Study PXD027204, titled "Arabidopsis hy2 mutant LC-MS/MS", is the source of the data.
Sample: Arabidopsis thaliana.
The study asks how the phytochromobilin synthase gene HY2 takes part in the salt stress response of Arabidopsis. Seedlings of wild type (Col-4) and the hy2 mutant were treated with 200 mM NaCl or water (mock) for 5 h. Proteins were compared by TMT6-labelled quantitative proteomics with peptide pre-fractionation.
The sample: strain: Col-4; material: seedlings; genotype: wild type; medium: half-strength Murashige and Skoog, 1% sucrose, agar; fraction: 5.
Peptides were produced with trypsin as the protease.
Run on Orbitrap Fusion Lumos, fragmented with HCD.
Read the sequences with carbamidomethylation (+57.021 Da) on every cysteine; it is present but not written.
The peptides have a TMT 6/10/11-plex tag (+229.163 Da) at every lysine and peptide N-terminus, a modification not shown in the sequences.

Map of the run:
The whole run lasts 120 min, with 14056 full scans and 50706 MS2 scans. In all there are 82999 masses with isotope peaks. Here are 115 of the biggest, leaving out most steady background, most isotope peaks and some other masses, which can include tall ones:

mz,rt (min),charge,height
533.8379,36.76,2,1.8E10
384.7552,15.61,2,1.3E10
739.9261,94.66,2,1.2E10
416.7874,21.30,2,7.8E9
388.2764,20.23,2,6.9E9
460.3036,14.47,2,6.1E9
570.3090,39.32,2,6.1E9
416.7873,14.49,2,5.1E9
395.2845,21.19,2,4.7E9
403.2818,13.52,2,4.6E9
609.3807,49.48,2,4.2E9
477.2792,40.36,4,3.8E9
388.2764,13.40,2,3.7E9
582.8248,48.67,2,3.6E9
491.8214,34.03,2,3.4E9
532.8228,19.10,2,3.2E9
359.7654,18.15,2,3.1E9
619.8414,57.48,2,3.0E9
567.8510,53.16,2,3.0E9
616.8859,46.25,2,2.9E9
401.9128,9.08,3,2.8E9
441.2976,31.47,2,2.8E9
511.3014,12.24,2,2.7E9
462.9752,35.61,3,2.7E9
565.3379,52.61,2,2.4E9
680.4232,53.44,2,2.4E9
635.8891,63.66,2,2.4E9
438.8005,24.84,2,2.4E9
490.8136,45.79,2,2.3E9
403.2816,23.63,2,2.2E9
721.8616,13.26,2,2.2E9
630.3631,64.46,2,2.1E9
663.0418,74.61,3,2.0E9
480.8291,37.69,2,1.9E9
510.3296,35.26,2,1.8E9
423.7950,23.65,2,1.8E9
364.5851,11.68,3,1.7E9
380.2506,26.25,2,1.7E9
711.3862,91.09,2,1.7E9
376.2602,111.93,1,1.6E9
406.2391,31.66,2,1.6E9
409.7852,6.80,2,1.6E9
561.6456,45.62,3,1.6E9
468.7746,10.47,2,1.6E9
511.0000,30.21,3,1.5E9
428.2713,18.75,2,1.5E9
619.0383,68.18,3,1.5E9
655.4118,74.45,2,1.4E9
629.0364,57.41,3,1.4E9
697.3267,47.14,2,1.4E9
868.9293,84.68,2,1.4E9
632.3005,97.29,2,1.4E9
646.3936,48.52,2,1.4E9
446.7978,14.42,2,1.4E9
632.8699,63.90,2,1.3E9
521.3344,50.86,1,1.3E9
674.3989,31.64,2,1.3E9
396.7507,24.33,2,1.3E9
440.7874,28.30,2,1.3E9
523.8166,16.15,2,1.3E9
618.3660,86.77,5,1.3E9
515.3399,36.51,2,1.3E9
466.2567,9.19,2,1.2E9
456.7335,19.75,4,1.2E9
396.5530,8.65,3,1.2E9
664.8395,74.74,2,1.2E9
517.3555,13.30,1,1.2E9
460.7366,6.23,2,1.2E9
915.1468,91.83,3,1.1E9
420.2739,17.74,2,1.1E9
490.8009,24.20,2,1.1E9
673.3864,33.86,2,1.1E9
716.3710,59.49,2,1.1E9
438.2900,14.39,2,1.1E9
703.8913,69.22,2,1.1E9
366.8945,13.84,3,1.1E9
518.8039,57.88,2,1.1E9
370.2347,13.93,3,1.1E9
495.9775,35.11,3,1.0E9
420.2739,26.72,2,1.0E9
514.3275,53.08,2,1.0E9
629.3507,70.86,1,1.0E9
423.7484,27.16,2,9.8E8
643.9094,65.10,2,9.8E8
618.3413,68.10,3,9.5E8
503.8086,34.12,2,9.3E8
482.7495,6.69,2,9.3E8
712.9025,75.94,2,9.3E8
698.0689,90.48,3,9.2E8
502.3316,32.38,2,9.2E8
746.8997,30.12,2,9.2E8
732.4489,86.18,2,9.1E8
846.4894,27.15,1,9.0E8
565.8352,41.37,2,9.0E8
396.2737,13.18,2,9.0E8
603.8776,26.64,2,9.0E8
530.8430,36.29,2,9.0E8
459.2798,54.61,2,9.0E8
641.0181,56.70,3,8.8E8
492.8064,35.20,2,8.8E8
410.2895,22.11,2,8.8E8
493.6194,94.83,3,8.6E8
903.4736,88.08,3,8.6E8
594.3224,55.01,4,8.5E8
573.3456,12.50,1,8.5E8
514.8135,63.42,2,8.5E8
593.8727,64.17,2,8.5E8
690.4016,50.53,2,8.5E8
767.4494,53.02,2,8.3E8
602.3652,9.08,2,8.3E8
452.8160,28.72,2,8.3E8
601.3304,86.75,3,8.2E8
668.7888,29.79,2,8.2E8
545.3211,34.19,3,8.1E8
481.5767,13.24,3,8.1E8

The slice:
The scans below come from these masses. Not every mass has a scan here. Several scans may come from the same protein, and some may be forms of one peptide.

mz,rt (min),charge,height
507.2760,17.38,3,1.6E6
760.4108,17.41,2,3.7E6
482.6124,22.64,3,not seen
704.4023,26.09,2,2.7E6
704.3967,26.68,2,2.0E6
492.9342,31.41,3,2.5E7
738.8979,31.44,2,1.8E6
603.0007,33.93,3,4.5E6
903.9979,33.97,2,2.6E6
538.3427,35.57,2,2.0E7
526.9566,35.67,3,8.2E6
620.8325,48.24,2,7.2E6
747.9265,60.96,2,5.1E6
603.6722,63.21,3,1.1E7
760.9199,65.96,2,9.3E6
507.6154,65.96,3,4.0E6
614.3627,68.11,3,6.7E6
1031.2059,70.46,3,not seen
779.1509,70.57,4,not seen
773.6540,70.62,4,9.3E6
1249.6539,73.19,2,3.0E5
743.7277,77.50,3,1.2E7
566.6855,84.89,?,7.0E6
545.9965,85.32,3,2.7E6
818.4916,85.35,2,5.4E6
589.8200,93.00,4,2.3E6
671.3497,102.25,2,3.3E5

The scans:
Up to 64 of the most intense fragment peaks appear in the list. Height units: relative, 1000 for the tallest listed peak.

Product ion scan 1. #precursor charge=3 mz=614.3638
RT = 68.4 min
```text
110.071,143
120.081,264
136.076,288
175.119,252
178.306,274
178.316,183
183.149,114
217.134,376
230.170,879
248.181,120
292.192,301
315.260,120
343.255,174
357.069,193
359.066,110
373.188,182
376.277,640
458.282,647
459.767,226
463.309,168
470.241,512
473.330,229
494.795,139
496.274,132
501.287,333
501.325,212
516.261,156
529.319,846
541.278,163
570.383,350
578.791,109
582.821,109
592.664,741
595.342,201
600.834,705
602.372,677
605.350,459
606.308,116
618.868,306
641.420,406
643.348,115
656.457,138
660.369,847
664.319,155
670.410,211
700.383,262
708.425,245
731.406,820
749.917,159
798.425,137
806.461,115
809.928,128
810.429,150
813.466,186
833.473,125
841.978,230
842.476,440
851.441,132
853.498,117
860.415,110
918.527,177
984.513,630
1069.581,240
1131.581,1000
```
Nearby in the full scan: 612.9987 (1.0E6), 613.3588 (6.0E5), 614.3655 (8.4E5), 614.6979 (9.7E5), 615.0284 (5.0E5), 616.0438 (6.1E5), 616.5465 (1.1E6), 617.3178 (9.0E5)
Peptide call: IFDLNRPDAPPK
Certainty: confident, 98%
What each peak is: imm(F) at 120.081 | intact tag at 230.170 | a1 at 315.260 | b1 at 343.255 | y1 at 376.277 | y2 at 473.330 | b6++ at 494.795 | y3 at 570.383 | b8++ at 600.834 | b3 at 605.350 | y9++ at 618.868 | y4 at 641.420 | y11++ at 749.917 | y6 at 853.498

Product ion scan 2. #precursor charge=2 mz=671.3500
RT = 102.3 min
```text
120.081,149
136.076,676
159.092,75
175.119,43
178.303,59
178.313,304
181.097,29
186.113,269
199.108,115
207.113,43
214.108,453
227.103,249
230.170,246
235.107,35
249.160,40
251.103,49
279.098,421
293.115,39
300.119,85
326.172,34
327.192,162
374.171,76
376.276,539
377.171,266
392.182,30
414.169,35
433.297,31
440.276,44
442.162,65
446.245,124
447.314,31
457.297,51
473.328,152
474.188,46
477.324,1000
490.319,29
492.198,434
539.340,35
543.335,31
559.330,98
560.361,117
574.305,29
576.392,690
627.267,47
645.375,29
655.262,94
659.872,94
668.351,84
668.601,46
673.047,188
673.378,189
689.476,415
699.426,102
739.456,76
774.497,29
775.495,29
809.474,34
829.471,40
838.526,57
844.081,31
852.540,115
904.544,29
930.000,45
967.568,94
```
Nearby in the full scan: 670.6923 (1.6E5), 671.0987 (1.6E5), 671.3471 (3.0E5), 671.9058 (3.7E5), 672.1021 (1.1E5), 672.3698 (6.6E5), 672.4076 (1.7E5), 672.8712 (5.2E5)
Peptide call: unknown

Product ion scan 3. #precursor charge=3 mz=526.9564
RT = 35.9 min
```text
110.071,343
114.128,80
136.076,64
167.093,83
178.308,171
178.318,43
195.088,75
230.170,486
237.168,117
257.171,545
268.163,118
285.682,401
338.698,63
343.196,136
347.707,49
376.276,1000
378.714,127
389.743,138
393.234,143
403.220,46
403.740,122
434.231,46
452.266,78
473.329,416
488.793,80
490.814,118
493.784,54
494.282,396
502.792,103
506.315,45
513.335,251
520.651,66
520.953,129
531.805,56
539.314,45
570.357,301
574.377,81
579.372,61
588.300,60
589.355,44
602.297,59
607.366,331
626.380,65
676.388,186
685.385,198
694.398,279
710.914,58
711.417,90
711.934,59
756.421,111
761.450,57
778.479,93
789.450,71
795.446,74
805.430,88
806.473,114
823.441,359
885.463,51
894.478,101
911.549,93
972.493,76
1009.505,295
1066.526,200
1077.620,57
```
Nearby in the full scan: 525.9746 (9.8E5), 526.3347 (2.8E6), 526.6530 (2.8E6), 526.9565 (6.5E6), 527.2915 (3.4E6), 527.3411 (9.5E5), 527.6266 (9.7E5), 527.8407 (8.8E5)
Peptide call: YTISEADGHK
Certainty: confident, 99%
What each peak is: imm(H) at 110.071 | imm(Y) at 136.076 | GH-CO internal at 167.093 | GH internal at 195.088 | intact tag at 230.170 | y2++ at 257.171 | y3++ at 285.682 | y4++ at 343.196 | y1 at 376.276 | y5++ at 378.714 | b1 at 393.234 | y6-H2O++ at 434.231 | b2 at 494.282 | y2 at 513.335 | p-H2O+++ at 520.953 | y3 at 570.357 | a3 at 579.372 | b3-H2O at 589.355 | b9++ at 602.297 | b3 at 607.366 | b4-H2O at 676.388 | y4 at 685.385 | b4 at 694.398 | y5 at 756.421 | a5 at 795.446 | b5-H2O at 805.430 | b5 at 823.441 | y6 at 885.463 | b6 at 894.478 | y7 at 972.493 | b7 at 1009.505 | b8 at 1066.526

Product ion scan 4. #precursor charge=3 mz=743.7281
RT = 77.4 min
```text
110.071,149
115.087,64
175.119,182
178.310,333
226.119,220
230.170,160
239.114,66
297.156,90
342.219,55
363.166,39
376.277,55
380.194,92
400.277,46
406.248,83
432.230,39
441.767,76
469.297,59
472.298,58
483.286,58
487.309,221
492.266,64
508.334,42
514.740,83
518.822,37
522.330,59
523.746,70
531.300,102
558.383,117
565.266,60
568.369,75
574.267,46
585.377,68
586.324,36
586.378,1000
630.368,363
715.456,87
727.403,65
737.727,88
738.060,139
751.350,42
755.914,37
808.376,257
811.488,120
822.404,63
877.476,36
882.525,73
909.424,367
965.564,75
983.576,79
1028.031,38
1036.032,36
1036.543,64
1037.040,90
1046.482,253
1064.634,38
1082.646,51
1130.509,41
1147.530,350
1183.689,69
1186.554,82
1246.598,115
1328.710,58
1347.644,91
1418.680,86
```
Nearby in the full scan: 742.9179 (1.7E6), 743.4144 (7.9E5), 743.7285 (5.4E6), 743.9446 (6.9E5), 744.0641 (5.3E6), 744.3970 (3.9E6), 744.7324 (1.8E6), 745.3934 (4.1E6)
Peptide call: GISVPQATVTHTGFQWDR
Certainty: confident, 99%
What each peak is: imm(H) at 110.071 | y1 at 175.119 | PQ internal at 226.119 | intact tag at 230.170 | TH internal at 239.114 | PQA internal at 297.156 | b2 at 400.277 | b3-H2O at 469.297 | b3 at 487.309 | y8-H2O++ at 514.740 | y8++ at 523.746 | a4 at 558.383 | y9-H2O++ at 565.266 | b4-H2O at 568.369 | y9++ at 574.267 | b4 at 586.378 | p-H2O+++ at 737.727 | p-H2O+++ iso1 at 738.060 | y5 at 751.350 | y6 at 808.376 | b6 at 811.488 | y14++ at 822.404 | b15++ at 877.476 | b7 at 882.525 | y7 at 909.424 | b8-H2O at 965.564 | b8 at 983.576 | b17++ at 1028.031 | y8 at 1046.482 | b9-H2O at 1064.634 | b9 at 1082.646 | y9-NH3 at 1130.509 | y9 at 1147.530 | b10 at 1183.689 | y10 at 1246.598 | y11 at 1347.644 | y12 at 1418.680

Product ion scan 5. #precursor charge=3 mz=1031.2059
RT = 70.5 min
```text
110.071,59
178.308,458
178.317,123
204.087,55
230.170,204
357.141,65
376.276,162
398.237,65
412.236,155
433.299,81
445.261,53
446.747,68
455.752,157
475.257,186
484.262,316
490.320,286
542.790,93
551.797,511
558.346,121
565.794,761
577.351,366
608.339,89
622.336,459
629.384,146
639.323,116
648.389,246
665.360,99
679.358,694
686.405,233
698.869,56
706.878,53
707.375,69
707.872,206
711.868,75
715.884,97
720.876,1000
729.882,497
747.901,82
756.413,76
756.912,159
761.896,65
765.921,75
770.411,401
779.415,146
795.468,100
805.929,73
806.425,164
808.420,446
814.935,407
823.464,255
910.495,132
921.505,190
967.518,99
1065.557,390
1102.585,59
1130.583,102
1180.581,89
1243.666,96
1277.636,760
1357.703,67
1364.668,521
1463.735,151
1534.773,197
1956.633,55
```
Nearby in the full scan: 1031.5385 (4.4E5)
Peptide call: NTLAGHSGYLNTVAVSPDGSLCASGGK
Certainty: confident, 99%
What each peak is: imm(H) at 110.071 | intact tag at 230.170 | SPDG internal at 357.141 | y1 at 376.276 | b6++ at 412.236 | y2 at 433.299 | b2 at 445.261 | b7-H2O++ at 446.747 | b7++ at 455.752 | b8-H2O++ at 475.257 | b8++ at 484.262 | y3 at 490.320 | b3 at 558.346 | b9++ at 565.794 | y4 at 577.351 | b10++ at 622.336 | b4 at 629.384 | y11++ at 639.323 | y5 at 648.389 | b11++ at 679.358 | b5 at 686.405 | b12-H2O++ at 720.876 | b12++ at 729.882 | b13-H2O++ at 770.411 | b13++ at 779.415 | a6 at 795.468 | b14-H2O++ at 805.929 | y6 at 808.420 | b14++ at 814.935 | b6 at 823.464 | b7 at 910.495 | y7 at 921.505 | b8 at 967.518 | y9 at 1065.557 | a9 at 1102.585 | b9 at 1130.583 | y10 at 1180.581 | b10 at 1243.666 | y11 at 1277.636 | b11 at 1357.703 | y12 at 1364.668 | y13 at 1463.735 | y14 at 1534.773

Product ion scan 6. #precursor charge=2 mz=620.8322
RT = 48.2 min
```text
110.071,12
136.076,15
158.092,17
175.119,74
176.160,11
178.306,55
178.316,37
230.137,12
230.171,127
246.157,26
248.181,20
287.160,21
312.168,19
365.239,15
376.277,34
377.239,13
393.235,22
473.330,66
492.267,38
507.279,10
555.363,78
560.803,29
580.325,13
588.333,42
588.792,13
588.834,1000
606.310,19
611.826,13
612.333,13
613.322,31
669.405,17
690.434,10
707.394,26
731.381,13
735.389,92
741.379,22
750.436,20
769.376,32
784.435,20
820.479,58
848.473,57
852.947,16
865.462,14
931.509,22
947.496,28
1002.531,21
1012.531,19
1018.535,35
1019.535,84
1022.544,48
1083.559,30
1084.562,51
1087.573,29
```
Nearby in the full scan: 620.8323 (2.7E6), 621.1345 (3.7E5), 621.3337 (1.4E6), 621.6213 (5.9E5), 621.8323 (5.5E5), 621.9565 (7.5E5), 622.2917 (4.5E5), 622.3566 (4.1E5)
Peptide call: YNDIIM[Oxidation]AR
Certainty: probable, 90%
What each peak is: imm(Y) at 136.076 | y1-NH3 at 158.092 | y1 at 175.119 | intact tag at 230.171 | y2 at 246.157 | a1 at 365.239 | b1 at 393.235 | b2 at 507.279 | y5-CH4SO at 555.363 | p-CH4SO++ at 588.834 | p-H2O++ at 611.826 | p-H2O++ iso1 at 612.333 | a4 at 707.394 | b4 at 735.389 | y7-CH4SO at 784.435 | a5 at 820.479 | b5 at 848.473 | b6-CH4SO at 931.509

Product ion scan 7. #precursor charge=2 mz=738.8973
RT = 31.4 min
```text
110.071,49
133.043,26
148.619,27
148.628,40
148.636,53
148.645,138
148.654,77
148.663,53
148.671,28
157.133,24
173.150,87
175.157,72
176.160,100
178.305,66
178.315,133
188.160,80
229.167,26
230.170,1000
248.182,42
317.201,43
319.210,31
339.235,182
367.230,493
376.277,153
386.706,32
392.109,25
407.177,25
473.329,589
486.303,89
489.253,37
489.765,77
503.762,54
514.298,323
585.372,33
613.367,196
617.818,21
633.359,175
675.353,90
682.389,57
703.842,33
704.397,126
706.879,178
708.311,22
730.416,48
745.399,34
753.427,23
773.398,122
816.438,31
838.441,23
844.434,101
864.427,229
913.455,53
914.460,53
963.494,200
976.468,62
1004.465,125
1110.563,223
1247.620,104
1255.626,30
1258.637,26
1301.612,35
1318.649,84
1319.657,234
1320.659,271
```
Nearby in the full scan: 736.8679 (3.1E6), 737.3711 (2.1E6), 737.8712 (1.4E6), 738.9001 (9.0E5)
Peptide call: HFVCACPK
Certainty: confident, 99%
What each peak is: imm(H) at 110.071 | imm(C(cam)) at 133.043 | intact tag at 230.170 | a1 at 339.235 | b1 at 367.230 | y1 at 376.277 | CAC internal at 392.109 | FVC internal at 407.177 | y2 at 473.329 | a2 at 486.303 | b2 at 514.298 | a3 at 585.372 | b3 at 613.367 | y3 at 633.359 | y4 at 704.397 | a4 at 745.399 | b4 at 773.398 | a5 at 816.438 | b5 at 844.434 | y5 at 864.427 | y6 at 963.494 | a6 at 976.468 | b6 at 1004.465 | y7 at 1110.563

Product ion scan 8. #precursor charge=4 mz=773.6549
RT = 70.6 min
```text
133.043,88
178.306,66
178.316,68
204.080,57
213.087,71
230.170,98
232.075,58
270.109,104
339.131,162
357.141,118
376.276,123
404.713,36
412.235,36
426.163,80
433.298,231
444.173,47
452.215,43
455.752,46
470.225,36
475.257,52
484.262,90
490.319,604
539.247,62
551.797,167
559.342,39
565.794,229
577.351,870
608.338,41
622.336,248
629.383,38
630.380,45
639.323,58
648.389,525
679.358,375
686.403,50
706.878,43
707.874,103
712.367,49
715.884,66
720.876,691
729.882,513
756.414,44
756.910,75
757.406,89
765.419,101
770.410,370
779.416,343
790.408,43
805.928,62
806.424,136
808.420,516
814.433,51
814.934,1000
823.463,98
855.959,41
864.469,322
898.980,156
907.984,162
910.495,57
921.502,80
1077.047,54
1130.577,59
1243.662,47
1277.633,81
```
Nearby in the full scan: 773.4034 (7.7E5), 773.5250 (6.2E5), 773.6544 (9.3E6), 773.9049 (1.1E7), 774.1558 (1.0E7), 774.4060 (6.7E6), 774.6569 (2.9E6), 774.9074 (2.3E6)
The same neutral mass as scan 5, at another charge and at about the same time. The peaks in common include scan 5's y2, y3, y4, y5, y6, y7, y11 and y11++.
Peptide call: NTLAGHSGYLNTVAVSPDGSLCASGGK
Certainty: confident, 99%
What each peak is: imm(C(cam)) at 133.043 | CA-CO internal at 204.080 | PD internal at 213.087 | intact tag at 230.170 | CA internal at 232.075 | PDG internal at 270.109 | SPDG internal at 357.141 | y1 at 376.276 | y6++ at 404.713 | b6++ at 412.235 | y2 at 433.298 | b7++ at 455.752 | PDGSL internal at 470.225 | b8-H2O++ at 475.257 | b8++ at 484.262 | y3 at 490.319 | y4-H2O at 559.342 | b9++ at 565.794 | y4 at 577.351 | b10++ at 622.336 | b4 at 629.383 | y5-H2O at 630.380 | y11++ at 639.323 | y5 at 648.389 | b11++ at 679.358 | b5 at 686.403 | b12-H2O++ at 720.876 | b12++ at 729.882 | b13-H2O++ at 770.410 | b13++ at 779.416 | y6-H2O at 790.408 | b14-H2O++ at 805.928 | y6 at 808.420 | b14++ at 814.934 | b6 at 823.463 | b15-NH3++ at 855.959 | b15++ at 864.469 | b16-H2O++ at 898.980 | b16++ at 907.984 | b7 at 910.495 | y7 at 921.502 | b20-H2O++ at 1077.047 | b9 at 1130.577 | b10 at 1243.662 | y11 at 1277.633

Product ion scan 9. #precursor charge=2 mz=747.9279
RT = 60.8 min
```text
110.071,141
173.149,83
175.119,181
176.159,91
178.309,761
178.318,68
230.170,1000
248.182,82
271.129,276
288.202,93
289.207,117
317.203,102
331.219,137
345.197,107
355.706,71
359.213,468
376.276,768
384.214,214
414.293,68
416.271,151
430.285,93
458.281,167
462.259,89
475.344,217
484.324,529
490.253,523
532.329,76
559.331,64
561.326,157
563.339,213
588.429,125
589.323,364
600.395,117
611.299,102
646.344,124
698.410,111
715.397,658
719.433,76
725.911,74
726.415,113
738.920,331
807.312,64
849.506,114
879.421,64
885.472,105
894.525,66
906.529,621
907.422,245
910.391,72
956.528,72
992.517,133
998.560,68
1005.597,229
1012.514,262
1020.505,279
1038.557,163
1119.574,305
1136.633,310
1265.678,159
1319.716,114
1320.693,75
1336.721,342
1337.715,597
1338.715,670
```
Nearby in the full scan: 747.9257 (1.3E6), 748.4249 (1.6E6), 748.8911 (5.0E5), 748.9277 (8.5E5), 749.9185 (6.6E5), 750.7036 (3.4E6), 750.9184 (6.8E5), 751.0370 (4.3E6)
Peptide call: EMVGTCLVK
Certainty: confident, 99%
What each peak is: intact tag at 230.170 | a1 at 331.219 | b1 at 359.213 | y1 at 376.276 | a2 at 462.259 | y2 at 475.344 | b2 at 490.253 | a3 at 561.326 | y3 at 588.429 | b3 at 589.323 | b4 at 646.344 | p-H2O++ at 738.920 | y5 at 849.506 | a6 at 879.421 | y6 at 906.529 | b6 at 907.422 | a7 at 992.517 | y7 at 1005.597 | b7 at 1020.505 | b8 at 1119.574 | y8 at 1136.633

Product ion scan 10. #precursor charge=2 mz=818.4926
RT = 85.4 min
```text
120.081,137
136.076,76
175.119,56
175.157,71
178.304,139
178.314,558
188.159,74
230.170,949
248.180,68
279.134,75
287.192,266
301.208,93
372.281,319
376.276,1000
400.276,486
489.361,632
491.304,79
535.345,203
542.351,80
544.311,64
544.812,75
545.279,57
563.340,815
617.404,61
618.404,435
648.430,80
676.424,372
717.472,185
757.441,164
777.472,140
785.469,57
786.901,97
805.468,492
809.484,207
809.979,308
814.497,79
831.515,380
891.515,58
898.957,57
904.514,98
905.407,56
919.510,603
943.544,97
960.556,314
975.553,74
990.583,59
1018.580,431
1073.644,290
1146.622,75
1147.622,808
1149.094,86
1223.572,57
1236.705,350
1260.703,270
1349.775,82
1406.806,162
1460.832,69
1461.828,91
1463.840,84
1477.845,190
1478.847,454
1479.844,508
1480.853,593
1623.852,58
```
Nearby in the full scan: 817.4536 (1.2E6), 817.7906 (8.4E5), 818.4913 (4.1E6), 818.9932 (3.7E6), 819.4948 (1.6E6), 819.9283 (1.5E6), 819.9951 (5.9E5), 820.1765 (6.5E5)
Peptide call: GLYLENVEIK
Certainty: confident, 99%
What each peak is: imm(Y) at 136.076 | intact tag at 230.170 | b1 at 287.192 | a2 at 372.281 | y1 at 376.276 | b2 at 400.276 | y2 at 489.361 | a3 at 535.345 | b3 at 563.340 | y3 at 618.404 | a4 at 648.430 | b4 at 676.424 | y4 at 717.472 | a5 at 777.472 | b5 at 805.468 | p-H2O++ at 809.484 | p-NH3++ at 809.979 | y5 at 831.515 | a6 at 891.515 | b6 at 919.510 | y6 at 960.556 | a7 at 990.583 | b7 at 1018.580 | y7 at 1073.644 | b8 at 1147.622 | y8 at 1236.705 | b9 at 1260.703

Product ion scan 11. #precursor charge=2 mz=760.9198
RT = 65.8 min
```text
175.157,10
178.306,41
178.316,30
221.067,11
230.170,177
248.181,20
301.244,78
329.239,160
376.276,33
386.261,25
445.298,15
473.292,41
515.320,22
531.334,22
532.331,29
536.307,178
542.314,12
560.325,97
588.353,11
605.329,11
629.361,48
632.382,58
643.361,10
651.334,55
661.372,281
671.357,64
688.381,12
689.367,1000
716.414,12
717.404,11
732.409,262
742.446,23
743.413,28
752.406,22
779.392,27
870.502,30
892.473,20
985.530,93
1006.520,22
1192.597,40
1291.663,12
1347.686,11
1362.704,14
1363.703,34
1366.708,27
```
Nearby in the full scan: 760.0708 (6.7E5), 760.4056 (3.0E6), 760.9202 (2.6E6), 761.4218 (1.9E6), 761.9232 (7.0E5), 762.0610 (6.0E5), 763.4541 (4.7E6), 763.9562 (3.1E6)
Peptide call: VWNLQN[Deamidated]CK
Certainty: confident, 99%
What each peak is: intact tag at 230.170 | a1 at 301.244 | b1 at 329.239 | y1 at 376.276 | b2 at 515.320 | y2 at 536.307 | b3 at 629.361 | y3 at 651.334 | b4 at 742.446 | p-NH3++ at 752.406 | y4 at 779.392 | b5 at 870.502 | y5 at 892.473 | b6 at 985.530 | y6 at 1006.520 | y7 at 1192.597

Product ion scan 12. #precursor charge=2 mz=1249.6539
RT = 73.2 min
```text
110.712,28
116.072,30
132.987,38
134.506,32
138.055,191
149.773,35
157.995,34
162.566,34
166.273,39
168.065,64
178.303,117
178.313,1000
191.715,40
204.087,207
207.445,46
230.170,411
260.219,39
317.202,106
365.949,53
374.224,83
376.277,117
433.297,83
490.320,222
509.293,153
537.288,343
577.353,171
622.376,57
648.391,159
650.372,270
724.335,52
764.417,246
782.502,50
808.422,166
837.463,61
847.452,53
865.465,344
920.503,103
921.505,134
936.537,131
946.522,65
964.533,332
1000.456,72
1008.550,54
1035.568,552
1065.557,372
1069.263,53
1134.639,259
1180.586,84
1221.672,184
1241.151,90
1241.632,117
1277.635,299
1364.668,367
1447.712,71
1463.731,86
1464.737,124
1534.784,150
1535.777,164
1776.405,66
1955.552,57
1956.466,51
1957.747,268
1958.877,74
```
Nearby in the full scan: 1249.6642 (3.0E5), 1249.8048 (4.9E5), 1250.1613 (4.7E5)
Relative to scan 8, this peptide measures about 593.30 Da lighter. Recurring here: scan 8's y1, y2, y3, y4, y5, y6, y7 and y11. Moved by the same mass: that scan's b7 to 317.202 (b1 here), b9 to 537.288 (b3 here), b10 to 650.372 (b4 here).
Peptide call: SGYLNTVAVSPDGSLCASGGK
Certainty: confident, 99%
What each peak is: intact tag at 230.170 | b1 at 317.202 | b2 at 374.224 | y1 at 376.277 | y2 at 433.297 | y3 at 490.320 | a3 at 509.293 | b3 at 537.288 | y4 at 577.353 | a4 at 622.376 | y5 at 648.391 | b4 at 650.372 | b5 at 764.417 | y6 at 808.422 | b6-H2O at 847.452 | b6 at 865.465 | y7 at 921.505 | a7 at 936.537 | b7-H2O at 946.522 | b7 at 964.533 | b8 at 1035.568 | y9 at 1065.557 | b9 at 1134.639 | y10 at 1180.586 | b10 at 1221.672 | p-NH3++ at 1241.151 | y11 at 1277.635 | y12 at 1364.668 | y13 at 1463.731 | y13 iso1 at 1464.737 | y14 at 1534.784 | y14 iso1 at 1535.777

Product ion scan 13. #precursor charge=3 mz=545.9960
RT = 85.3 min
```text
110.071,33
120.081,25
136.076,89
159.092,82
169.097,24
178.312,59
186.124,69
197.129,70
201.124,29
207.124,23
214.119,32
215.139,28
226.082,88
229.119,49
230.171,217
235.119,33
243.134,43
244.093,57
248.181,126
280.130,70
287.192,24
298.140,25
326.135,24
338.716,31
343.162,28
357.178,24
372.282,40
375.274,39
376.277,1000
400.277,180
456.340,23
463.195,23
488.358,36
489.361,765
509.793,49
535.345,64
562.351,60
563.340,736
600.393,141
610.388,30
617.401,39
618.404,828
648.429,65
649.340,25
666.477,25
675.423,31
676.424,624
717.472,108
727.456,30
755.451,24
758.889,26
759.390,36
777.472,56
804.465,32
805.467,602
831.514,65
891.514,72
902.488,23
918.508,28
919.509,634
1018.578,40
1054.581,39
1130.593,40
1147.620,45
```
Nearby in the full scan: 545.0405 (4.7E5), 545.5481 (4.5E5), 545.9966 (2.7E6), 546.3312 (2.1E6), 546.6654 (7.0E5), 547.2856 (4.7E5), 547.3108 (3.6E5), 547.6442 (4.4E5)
The same neutral mass as scan 10, in a different charge state and at about the same time. Shared peaks include scan 10's b6, b7, b8, y1, y2, y3, y4 and y5.
Peptide call: GLYLENVEIK
Certainty: confident, 99%
What each peak is: imm(Y) at 136.076 | NV-CO internal at 186.124 | VE-CO internal at 201.124 | NV internal at 214.119 | LE-CO internal at 215.139 | EN-H2O internal at 226.082 | VE internal at 229.119 | intact tag at 230.171 | LE internal at 243.134 | EN internal at 244.093 | b1 at 287.192 | ENV internal at 343.162 | LEN internal at 357.178 | a2 at 372.282 | y1 at 376.277 | b2 at 400.277 | y2 at 489.361 | a3 at 535.345 | b3 at 563.340 | y3-H2O at 600.393 | y3 at 618.404 | a4 at 648.429 | b4 at 676.424 | y4 at 717.472 | a5 at 777.472 | b5 at 805.467 | y5 at 831.514 | a6 at 891.514 | b6-NH3 at 902.488 | b6 at 919.509 | b7 at 1018.578 | b8-NH3 at 1130.593 | b8 at 1147.620

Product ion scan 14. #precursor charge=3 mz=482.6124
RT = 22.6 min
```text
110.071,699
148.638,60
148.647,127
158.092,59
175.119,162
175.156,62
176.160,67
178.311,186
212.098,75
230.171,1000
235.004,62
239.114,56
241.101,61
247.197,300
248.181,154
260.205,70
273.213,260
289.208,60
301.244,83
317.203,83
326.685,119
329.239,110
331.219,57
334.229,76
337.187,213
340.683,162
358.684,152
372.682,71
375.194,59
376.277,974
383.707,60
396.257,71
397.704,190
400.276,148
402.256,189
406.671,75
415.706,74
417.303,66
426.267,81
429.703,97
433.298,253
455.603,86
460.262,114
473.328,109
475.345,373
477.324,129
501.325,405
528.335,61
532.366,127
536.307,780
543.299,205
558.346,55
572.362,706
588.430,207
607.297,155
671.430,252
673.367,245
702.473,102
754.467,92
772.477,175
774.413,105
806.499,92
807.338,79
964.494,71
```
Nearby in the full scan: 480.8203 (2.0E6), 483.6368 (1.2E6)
Peptide call: ETM[Oxidation]HNLVK
Certainty: probable, 95%
Could also be: TEM[Oxidation]HNLVK, unlikely, 5%
What each peak is for the leading candidate: imm(H) at 110.071 | intact tag at 230.171 | a1 at 331.219 | b4++ at 372.682 | y1 at 376.277 | b5++ at 429.703 | b2 at 460.262 | y2 at 475.345 | b3-CH4SO at 543.299 | y3 at 588.430 | b3 at 607.297 | y4 at 702.473
Likely co-fragmented peptide: TAVAVTHCK (3+, m/z 482.28): b2 at 402.256 | b3 at 501.325 | y2 at 536.307 | b4 at 572.362 | b5 at 671.430 | y3 at 673.367 | b6 at 772.477 | y4 at 774.413

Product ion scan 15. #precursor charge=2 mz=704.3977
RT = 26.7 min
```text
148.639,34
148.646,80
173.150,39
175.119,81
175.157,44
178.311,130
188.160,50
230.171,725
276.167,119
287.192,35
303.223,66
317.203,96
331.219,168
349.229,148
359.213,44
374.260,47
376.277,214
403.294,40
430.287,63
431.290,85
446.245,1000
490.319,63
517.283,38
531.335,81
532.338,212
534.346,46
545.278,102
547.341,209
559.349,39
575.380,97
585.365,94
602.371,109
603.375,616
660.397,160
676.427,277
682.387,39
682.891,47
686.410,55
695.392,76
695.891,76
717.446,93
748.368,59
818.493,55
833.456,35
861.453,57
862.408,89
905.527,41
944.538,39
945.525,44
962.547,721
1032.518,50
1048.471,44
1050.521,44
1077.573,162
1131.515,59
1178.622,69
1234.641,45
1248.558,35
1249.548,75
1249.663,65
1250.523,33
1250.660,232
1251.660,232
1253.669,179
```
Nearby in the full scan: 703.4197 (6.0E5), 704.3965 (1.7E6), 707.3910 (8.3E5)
Peptide call: TDGSTGIGNK
Certainty: confident, 99%
What each peak is: intact tag at 230.171 | a1 at 303.223 | b1 at 331.219 | y1 at 376.277 | b2 at 446.245 | y2 at 490.319 | y3 at 547.341 | p-H2O++ at 695.392 | p-H2O++ iso1 at 695.891 | y5 at 717.446 | b6 at 748.368 | y6 at 818.493 | a7 at 833.456 | b7 at 861.453 | y7 at 905.527 | y8-H2O at 944.538 | y8-NH3 at 945.525 | y8 at 962.547 | b9 at 1032.518 | y9 at 1077.573

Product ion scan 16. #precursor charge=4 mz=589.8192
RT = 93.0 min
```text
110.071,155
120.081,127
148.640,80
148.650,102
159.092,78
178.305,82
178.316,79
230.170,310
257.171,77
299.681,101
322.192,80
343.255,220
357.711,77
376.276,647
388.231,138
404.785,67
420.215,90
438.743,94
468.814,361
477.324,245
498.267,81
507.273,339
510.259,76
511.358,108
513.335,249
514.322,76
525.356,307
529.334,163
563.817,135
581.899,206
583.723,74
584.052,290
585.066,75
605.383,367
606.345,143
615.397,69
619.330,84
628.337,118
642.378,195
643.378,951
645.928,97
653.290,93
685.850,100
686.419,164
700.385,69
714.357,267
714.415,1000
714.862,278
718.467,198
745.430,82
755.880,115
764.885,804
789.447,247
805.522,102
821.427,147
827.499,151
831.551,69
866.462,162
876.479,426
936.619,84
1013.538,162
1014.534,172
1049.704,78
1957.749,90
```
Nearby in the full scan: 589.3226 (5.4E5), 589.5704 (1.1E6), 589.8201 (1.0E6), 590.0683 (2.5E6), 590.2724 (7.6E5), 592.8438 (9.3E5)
Peptide call: IWNALTGDELHSFEHK as its M+1 isotope
Certainty: confident, 99%
What each peak is: imm(H) at 110.071 | imm(F) at 120.081 | imm(W) at 159.092 | intact tag at 230.170 | y2++ at 257.171 | b1 at 343.255 | y1 at 376.276 | y5++ at 438.743 | y6-H2O++ at 498.267 | y6++ at 507.273 | y11+++ at 510.259 | y2 at 513.335 | b2 at 529.334 | y7++ at 563.817 | p-H2O++++ at 585.066 | y8-H2O++ at 619.330 | y8++ at 628.337 | y3 at 642.378 | b3 at 643.378 | y9++ at 685.850 | a4 at 686.419 | y10++ at 714.357 | b4 at 714.415 | y10++ iso1 at 714.862 | y11-H2O++ at 755.880 | y11++ at 764.885 | y4 at 789.447 | y12++ at 821.427 | b5 at 827.499 | y5 at 876.479 | y6 at 1013.538 | y6 iso1 at 1014.534

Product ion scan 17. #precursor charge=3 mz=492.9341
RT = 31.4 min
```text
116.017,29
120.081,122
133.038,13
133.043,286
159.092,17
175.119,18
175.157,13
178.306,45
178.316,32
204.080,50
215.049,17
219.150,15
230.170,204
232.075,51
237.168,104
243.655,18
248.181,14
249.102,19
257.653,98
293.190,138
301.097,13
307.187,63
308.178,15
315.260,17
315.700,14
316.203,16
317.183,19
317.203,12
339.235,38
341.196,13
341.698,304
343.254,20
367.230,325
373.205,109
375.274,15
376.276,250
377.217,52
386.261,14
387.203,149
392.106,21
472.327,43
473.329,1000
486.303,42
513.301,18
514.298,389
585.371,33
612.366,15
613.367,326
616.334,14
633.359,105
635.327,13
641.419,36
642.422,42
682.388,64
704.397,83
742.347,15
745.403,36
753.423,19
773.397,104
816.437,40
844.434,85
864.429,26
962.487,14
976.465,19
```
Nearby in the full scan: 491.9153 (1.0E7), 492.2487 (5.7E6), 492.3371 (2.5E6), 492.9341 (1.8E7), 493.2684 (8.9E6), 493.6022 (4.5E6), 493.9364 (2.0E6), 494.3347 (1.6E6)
Same neutral mass as scan 7, in a different charge state and at about the same time. Shared peaks include that scan's b3, b4, b5, y1, y2, y3, y4 and y5.
Peptide call: HFVCACPK
Certainty: confident, 99%
What each peak is: imm(F) at 120.081 | imm(C(cam)) at 133.043 | CA-CO internal at 204.080 | intact tag at 230.170 | CA internal at 232.075 | y2++ at 237.168 | b2++ at 257.653 | b3++ at 307.187 | y3++ at 317.183 | a1 at 339.235 | b1 at 367.230 | y1 at 376.276 | b4++ at 387.203 | CAC internal at 392.106 | y2 at 473.329 | a2 at 486.303 | b2 at 514.298 | a3 at 585.371 | b3 at 613.367 | y3-NH3 at 616.334 | y3 at 633.359 | y4 at 704.397 | a4 at 745.403 | b4 at 773.397 | a5 at 816.437 | b5 at 844.434 | y5 at 864.429

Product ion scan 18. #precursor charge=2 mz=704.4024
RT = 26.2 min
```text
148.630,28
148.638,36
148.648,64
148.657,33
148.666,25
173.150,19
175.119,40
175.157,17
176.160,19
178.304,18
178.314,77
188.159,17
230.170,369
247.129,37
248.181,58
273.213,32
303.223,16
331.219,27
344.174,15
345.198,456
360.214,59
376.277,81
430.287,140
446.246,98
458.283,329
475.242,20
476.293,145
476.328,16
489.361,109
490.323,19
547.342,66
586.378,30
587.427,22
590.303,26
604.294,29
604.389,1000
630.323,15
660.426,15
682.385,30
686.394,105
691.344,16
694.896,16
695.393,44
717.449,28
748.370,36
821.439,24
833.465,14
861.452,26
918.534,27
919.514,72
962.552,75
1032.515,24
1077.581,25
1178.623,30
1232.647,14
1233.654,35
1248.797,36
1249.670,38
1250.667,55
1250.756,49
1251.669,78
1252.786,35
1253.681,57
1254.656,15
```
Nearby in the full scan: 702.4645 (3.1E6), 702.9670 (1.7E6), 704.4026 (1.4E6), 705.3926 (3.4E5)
Same precursor as scan 15. Recurring here: that scan's b7, b9, y1, y2, y3, y5, y8 and y9.
Peptide call: TDGSTGIGNK
Certainty: probable, 90%
What each peak is: intact tag at 230.170 | a1 at 303.223 | b1 at 331.219 | y1 at 376.277 | b2 at 446.246 | y2 at 490.323 | y3 at 547.342 | b4 at 590.303 | y4 at 660.426 | b5 at 691.344 | p-H2O++ at 695.393 | y5 at 717.449 | b6 at 748.370 | a7 at 833.465 | b7 at 861.452 | y8 at 962.552 | b9 at 1032.515 | y9 at 1077.581

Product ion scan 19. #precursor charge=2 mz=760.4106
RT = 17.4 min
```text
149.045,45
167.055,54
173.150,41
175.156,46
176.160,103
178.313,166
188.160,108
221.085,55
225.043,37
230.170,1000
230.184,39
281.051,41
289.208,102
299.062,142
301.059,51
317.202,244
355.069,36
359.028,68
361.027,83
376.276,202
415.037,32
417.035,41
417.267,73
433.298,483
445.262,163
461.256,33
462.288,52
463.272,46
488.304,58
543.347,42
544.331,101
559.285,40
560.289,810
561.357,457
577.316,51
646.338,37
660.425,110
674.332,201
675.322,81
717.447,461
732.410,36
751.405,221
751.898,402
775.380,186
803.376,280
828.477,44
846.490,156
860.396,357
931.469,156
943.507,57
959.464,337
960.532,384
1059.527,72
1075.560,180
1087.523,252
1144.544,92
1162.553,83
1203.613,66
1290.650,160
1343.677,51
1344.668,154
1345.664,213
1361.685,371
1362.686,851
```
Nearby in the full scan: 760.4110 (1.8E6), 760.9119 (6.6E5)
Peptide call: SQDNEGVQGK
Certainty: confident, 99%
What each peak is: intact tag at 230.170 | a1 at 289.208 | b1 at 317.202 | y1 at 376.276 | a2 at 417.267 | y2 at 433.298 | b2 at 445.262 | y3-H2O at 543.347 | y3-NH3 at 544.331 | b3 at 560.289 | y3 at 561.357 | a4 at 646.338 | y4 at 660.425 | b4 at 674.332 | y5 at 717.447 | p-H2O++ at 751.405 | p-NH3++ at 751.898 | a5 at 775.380 | b5 at 803.376 | y6-H2O at 828.477 | y6 at 846.490 | b6 at 860.396 | a7 at 931.469 | y7-NH3 at 943.507 | b7 at 959.464 | y7 at 960.532 | a8 at 1059.527 | y8 at 1075.560 | b8 at 1087.523 | b9 at 1144.544 | y9 at 1203.613

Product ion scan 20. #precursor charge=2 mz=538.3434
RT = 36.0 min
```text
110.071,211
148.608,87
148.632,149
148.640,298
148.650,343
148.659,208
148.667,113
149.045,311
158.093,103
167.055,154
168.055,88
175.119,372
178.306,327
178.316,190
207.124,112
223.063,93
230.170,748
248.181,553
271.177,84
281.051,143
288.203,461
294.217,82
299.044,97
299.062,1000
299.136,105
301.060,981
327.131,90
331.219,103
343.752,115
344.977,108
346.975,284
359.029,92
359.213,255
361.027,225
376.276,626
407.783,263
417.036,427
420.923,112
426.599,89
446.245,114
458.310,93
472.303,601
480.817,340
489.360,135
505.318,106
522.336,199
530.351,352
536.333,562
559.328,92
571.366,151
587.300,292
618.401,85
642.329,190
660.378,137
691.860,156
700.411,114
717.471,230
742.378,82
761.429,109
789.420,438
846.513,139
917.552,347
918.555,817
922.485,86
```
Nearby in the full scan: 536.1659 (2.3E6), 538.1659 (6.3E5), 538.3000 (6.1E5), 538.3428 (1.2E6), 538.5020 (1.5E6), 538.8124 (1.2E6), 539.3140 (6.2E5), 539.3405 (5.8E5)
Peptide call: no reliable match

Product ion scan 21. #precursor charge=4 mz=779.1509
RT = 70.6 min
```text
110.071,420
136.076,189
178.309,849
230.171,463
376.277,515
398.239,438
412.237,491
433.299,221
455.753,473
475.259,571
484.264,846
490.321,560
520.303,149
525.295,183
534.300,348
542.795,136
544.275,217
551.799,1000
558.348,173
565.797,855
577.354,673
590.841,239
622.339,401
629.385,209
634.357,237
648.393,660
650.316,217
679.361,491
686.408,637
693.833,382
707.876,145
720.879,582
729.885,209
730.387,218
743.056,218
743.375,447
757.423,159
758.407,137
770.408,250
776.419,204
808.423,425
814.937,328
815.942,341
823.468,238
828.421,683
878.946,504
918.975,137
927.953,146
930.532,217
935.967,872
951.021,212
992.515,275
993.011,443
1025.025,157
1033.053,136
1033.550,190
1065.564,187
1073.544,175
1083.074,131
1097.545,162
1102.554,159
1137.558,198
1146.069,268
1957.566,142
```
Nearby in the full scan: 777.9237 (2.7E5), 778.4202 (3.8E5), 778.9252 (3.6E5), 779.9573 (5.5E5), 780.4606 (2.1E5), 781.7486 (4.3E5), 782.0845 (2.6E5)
Relative to scan 5, this peptide measures about 21.98 Da heavier. The peaks in common include scan 5's b14++, y1, y2, y3, y4, y5, y6 and y9. Shifted by that mass, divided by the ion's charge: that scan's y11++ to 650.316.
Peptide call: NTLAGHSGYLNTVAVSPDGSLCASGGK with a sodium ion in place of a proton (+21.982 Da) (unlocalised)
Certainty: probable, 90%
What each peak is: imm(H) at 110.071 | imm(Y) at 136.076 | intact tag at 230.171 | y1 at 376.277 | b6++ at 412.237 | y2 at 433.299 | b7++ at 455.753 | b8-H2O++ at 475.259 | b8++ at 484.264 | y3 at 490.321 | b3 at 558.348 | b9++ at 565.797 | y4 at 577.354 | b10++ at 622.339 | b4 at 629.385 | y5 at 648.393 | y11++ at 650.316 | b11++ at 679.361 | b5 at 686.408 | y12++ at 693.833 | b12-H2O++ at 720.879 | b12++ at 729.885 | b12++ iso1 at 730.387 | y13++ at 743.375 | b13-H2O++ at 770.408 | y6 at 808.423 | b14++ at 814.937 | b6 at 823.468 | y15++ at 828.421 | y16++ at 878.946 | y17++ at 935.967 | y18++ at 992.515 | y18++ iso1 at 993.011 | b18++ at 1025.025 | y9 at 1065.564 | y20++ at 1102.554 | y21-NH3++ at 1137.558 | y21++ at 1146.069

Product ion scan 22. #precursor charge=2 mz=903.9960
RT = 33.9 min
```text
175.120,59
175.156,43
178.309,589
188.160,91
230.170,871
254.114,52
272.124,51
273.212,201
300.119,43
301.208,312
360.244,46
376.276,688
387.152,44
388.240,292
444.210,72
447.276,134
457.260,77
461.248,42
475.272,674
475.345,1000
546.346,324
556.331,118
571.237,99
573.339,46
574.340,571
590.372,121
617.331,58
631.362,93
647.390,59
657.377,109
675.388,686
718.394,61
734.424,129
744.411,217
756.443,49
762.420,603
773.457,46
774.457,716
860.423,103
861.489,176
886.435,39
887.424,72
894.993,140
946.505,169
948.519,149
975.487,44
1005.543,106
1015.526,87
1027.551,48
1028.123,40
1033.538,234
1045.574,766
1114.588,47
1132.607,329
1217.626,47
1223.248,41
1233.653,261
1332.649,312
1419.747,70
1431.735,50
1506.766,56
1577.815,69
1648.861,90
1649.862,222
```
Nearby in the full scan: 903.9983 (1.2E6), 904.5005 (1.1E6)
Peptide call: ASSVTSPSSPSDVK
Certainty: confident, 99%
What each peak is: intact tag at 230.170 | SPS-H2O internal at 254.114 | SPS internal at 272.124 | a1 at 273.212 | PSD internal at 300.119 | b1 at 301.208 | a2 at 360.244 | y1 at 376.276 | SPSD internal at 387.152 | b2 at 388.240 | a3 at 447.276 | b3-H2O at 457.260 | b3 at 475.272 | y2 at 475.345 | a4 at 546.346 | b4-H2O at 556.331 | PSSPSD internal at 571.237 | b4 at 574.340 | y3 at 590.372 | y10++ at 617.331 | a5 at 647.390 | b5-H2O at 657.377 | b5 at 675.388 | a6 at 734.424 | b6-H2O at 744.411 | y5-H2O at 756.443 | b6 at 762.420 | y5 at 774.457 | y6 at 861.489 | p-H2O++ at 894.993 | b8 at 946.505 | y7 at 948.519 | a9 at 1005.543 | b9-H2O at 1015.526 | b9 at 1033.538 | y8 at 1045.574 | y9-H2O at 1114.588 | y9 at 1132.607 | b11 at 1217.626 | y10 at 1233.653 | b12 at 1332.649 | y12 at 1419.747

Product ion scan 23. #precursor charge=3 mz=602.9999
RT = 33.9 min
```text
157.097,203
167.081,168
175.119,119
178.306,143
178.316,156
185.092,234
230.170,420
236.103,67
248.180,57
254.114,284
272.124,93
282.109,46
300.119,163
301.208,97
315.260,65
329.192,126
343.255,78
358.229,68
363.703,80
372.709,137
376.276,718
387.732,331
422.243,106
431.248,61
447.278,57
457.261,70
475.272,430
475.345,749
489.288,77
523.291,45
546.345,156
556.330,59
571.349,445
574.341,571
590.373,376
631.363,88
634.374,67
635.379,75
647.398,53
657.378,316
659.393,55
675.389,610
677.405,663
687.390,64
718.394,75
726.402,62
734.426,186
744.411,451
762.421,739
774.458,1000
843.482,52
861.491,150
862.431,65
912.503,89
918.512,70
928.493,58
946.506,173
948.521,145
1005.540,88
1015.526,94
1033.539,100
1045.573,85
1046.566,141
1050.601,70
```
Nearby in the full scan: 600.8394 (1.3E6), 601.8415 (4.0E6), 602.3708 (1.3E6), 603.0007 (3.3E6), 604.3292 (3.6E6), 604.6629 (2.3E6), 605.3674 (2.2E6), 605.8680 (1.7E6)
The same neutral mass as scan 22, in a different charge state and at about the same time. Recurring here: scan 22's b9, y1, y2, y3, y5, y6, y7 and y8.
Peptide call: ASSVTSPSSPSDVK
Certainty: confident, 99%
What each peak is: SP-CO internal at 157.097 | SP-H2O internal at 167.081 | SP internal at 185.092 | intact tag at 230.170 | SPS-H2O internal at 254.114 | SPS internal at 272.124 | PSD-H2O internal at 282.109 | PSD internal at 300.119 | b1 at 301.208 | y1 at 376.276 | y5++ at 387.732 | y6-H2O++ at 422.243 | y6++ at 431.248 | a3 at 447.278 | b3-H2O at 457.261 | b3 at 475.272 | y2 at 475.345 | y8++ at 523.291 | a4 at 546.345 | b4-H2O at 556.330 | b4 at 574.341 | y3 at 590.373 | a5 at 647.398 | b5-H2O at 657.378 | y4-H2O at 659.393 | b5 at 675.389 | y4 at 677.405 | a6 at 734.426 | b6-H2O at 744.411 | b6 at 762.421 | y5 at 774.458 | y6-H2O at 843.482 | y6 at 861.491 | a8 at 918.512 | b8-H2O at 928.493 | b8 at 946.506 | y7 at 948.521 | a9 at 1005.540 | b9-H2O at 1015.526 | b9 at 1033.539 | y8 at 1045.573

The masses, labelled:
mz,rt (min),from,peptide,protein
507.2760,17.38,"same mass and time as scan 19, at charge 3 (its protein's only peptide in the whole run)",SQDNEGVQGK,hypothetical protein (A0A7G2F6T4) (rests on one peptide)
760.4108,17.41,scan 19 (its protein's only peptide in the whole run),SQDNEGVQGK,hypothetical protein (A0A7G2F6T4) (rests on one peptide)
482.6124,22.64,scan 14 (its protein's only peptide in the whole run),ETM[Oxidation]HNLVK,OVA5 (rests on one peptide)
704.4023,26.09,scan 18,TDGSTGIGNK,RACK1B
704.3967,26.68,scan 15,TDGSTGIGNK,RACK1B
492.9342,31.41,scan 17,HFVCACPK,OTC
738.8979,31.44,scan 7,HFVCACPK,OTC
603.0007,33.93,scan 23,ASSVTSPSSPSDVK,OTC
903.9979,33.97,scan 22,ASSVTSPSSPSDVK,OTC
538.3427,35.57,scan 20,not assigned,-
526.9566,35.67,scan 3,YTISEADGHK,RACK1B
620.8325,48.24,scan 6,YNDIIM[Oxidation]AR,OTC
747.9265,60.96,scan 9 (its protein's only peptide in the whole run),EMVGTCLVK,Protein kinase domain-containing protein (A0A384KAM9) (rests on one peptide)
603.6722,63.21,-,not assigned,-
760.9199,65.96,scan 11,VWNLQN[Deamidated]CK,RACK1B (or a close relative)
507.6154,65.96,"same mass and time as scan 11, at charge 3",VWNLQN[Deamidated]CK,RACK1B (or a close relative)
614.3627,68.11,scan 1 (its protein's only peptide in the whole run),IFDLNRPDAPPK,XIW1 (rests on one peptide)
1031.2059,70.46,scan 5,NTLAGHSGYLNTVAVSPDGSLCASGGK,RACK1B
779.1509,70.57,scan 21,"NTLAGHSGYLNTVAVSPDGSLCASGGK, carrying a sodium ion in place of a proton (+21.982 Da) at an undetermined site",RACK1B
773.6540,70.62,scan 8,NTLAGHSGYLNTVAVSPDGSLCASGGK,RACK1B
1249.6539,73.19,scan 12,SGYLNTVAVSPDGSLCASGGK,RACK1B (or a close relative)
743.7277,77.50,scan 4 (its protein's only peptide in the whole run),GISVPQATVTHTGFQWDR,T19K24.17 (rests on one peptide)
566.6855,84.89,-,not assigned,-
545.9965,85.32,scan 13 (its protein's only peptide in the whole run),GLYLENVEIK,PME44 (rests on one peptide)
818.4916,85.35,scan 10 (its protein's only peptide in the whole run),GLYLENVEIK,PME44 (rests on one peptide)
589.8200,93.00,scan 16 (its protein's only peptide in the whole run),IWNALTGDELHSFEHK as its M+1 isotope,XIW1 (rests on one peptide)
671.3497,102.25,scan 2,not assigned,-

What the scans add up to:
- Scans 1 and 16: 2 peptides of Serine-threonine kinase receptor-associated protein (XIW1, Q9XI22). These scans cover residues 82-97 and 123-134 of its 333 residues.
- Scans 3, 5, 8, 11, 12, 15, 18 and 21: 5 peptides of Small ribosomal subunit protein RACK1y (RACK1B, Q9C4Z6). These scans cover residues 140-149, 177-184, 187-213 and 282-291 of its 326 residues. 2 of the peptides could also come from a close relative.
- Scans 6, 7, 17, 22 and 23: 3 peptides of Ornithine transcarbamylase, chloroplastic (OTC, O50039). These scans cover residues 54-67, 167-174 and 247-254 of its 375 residues.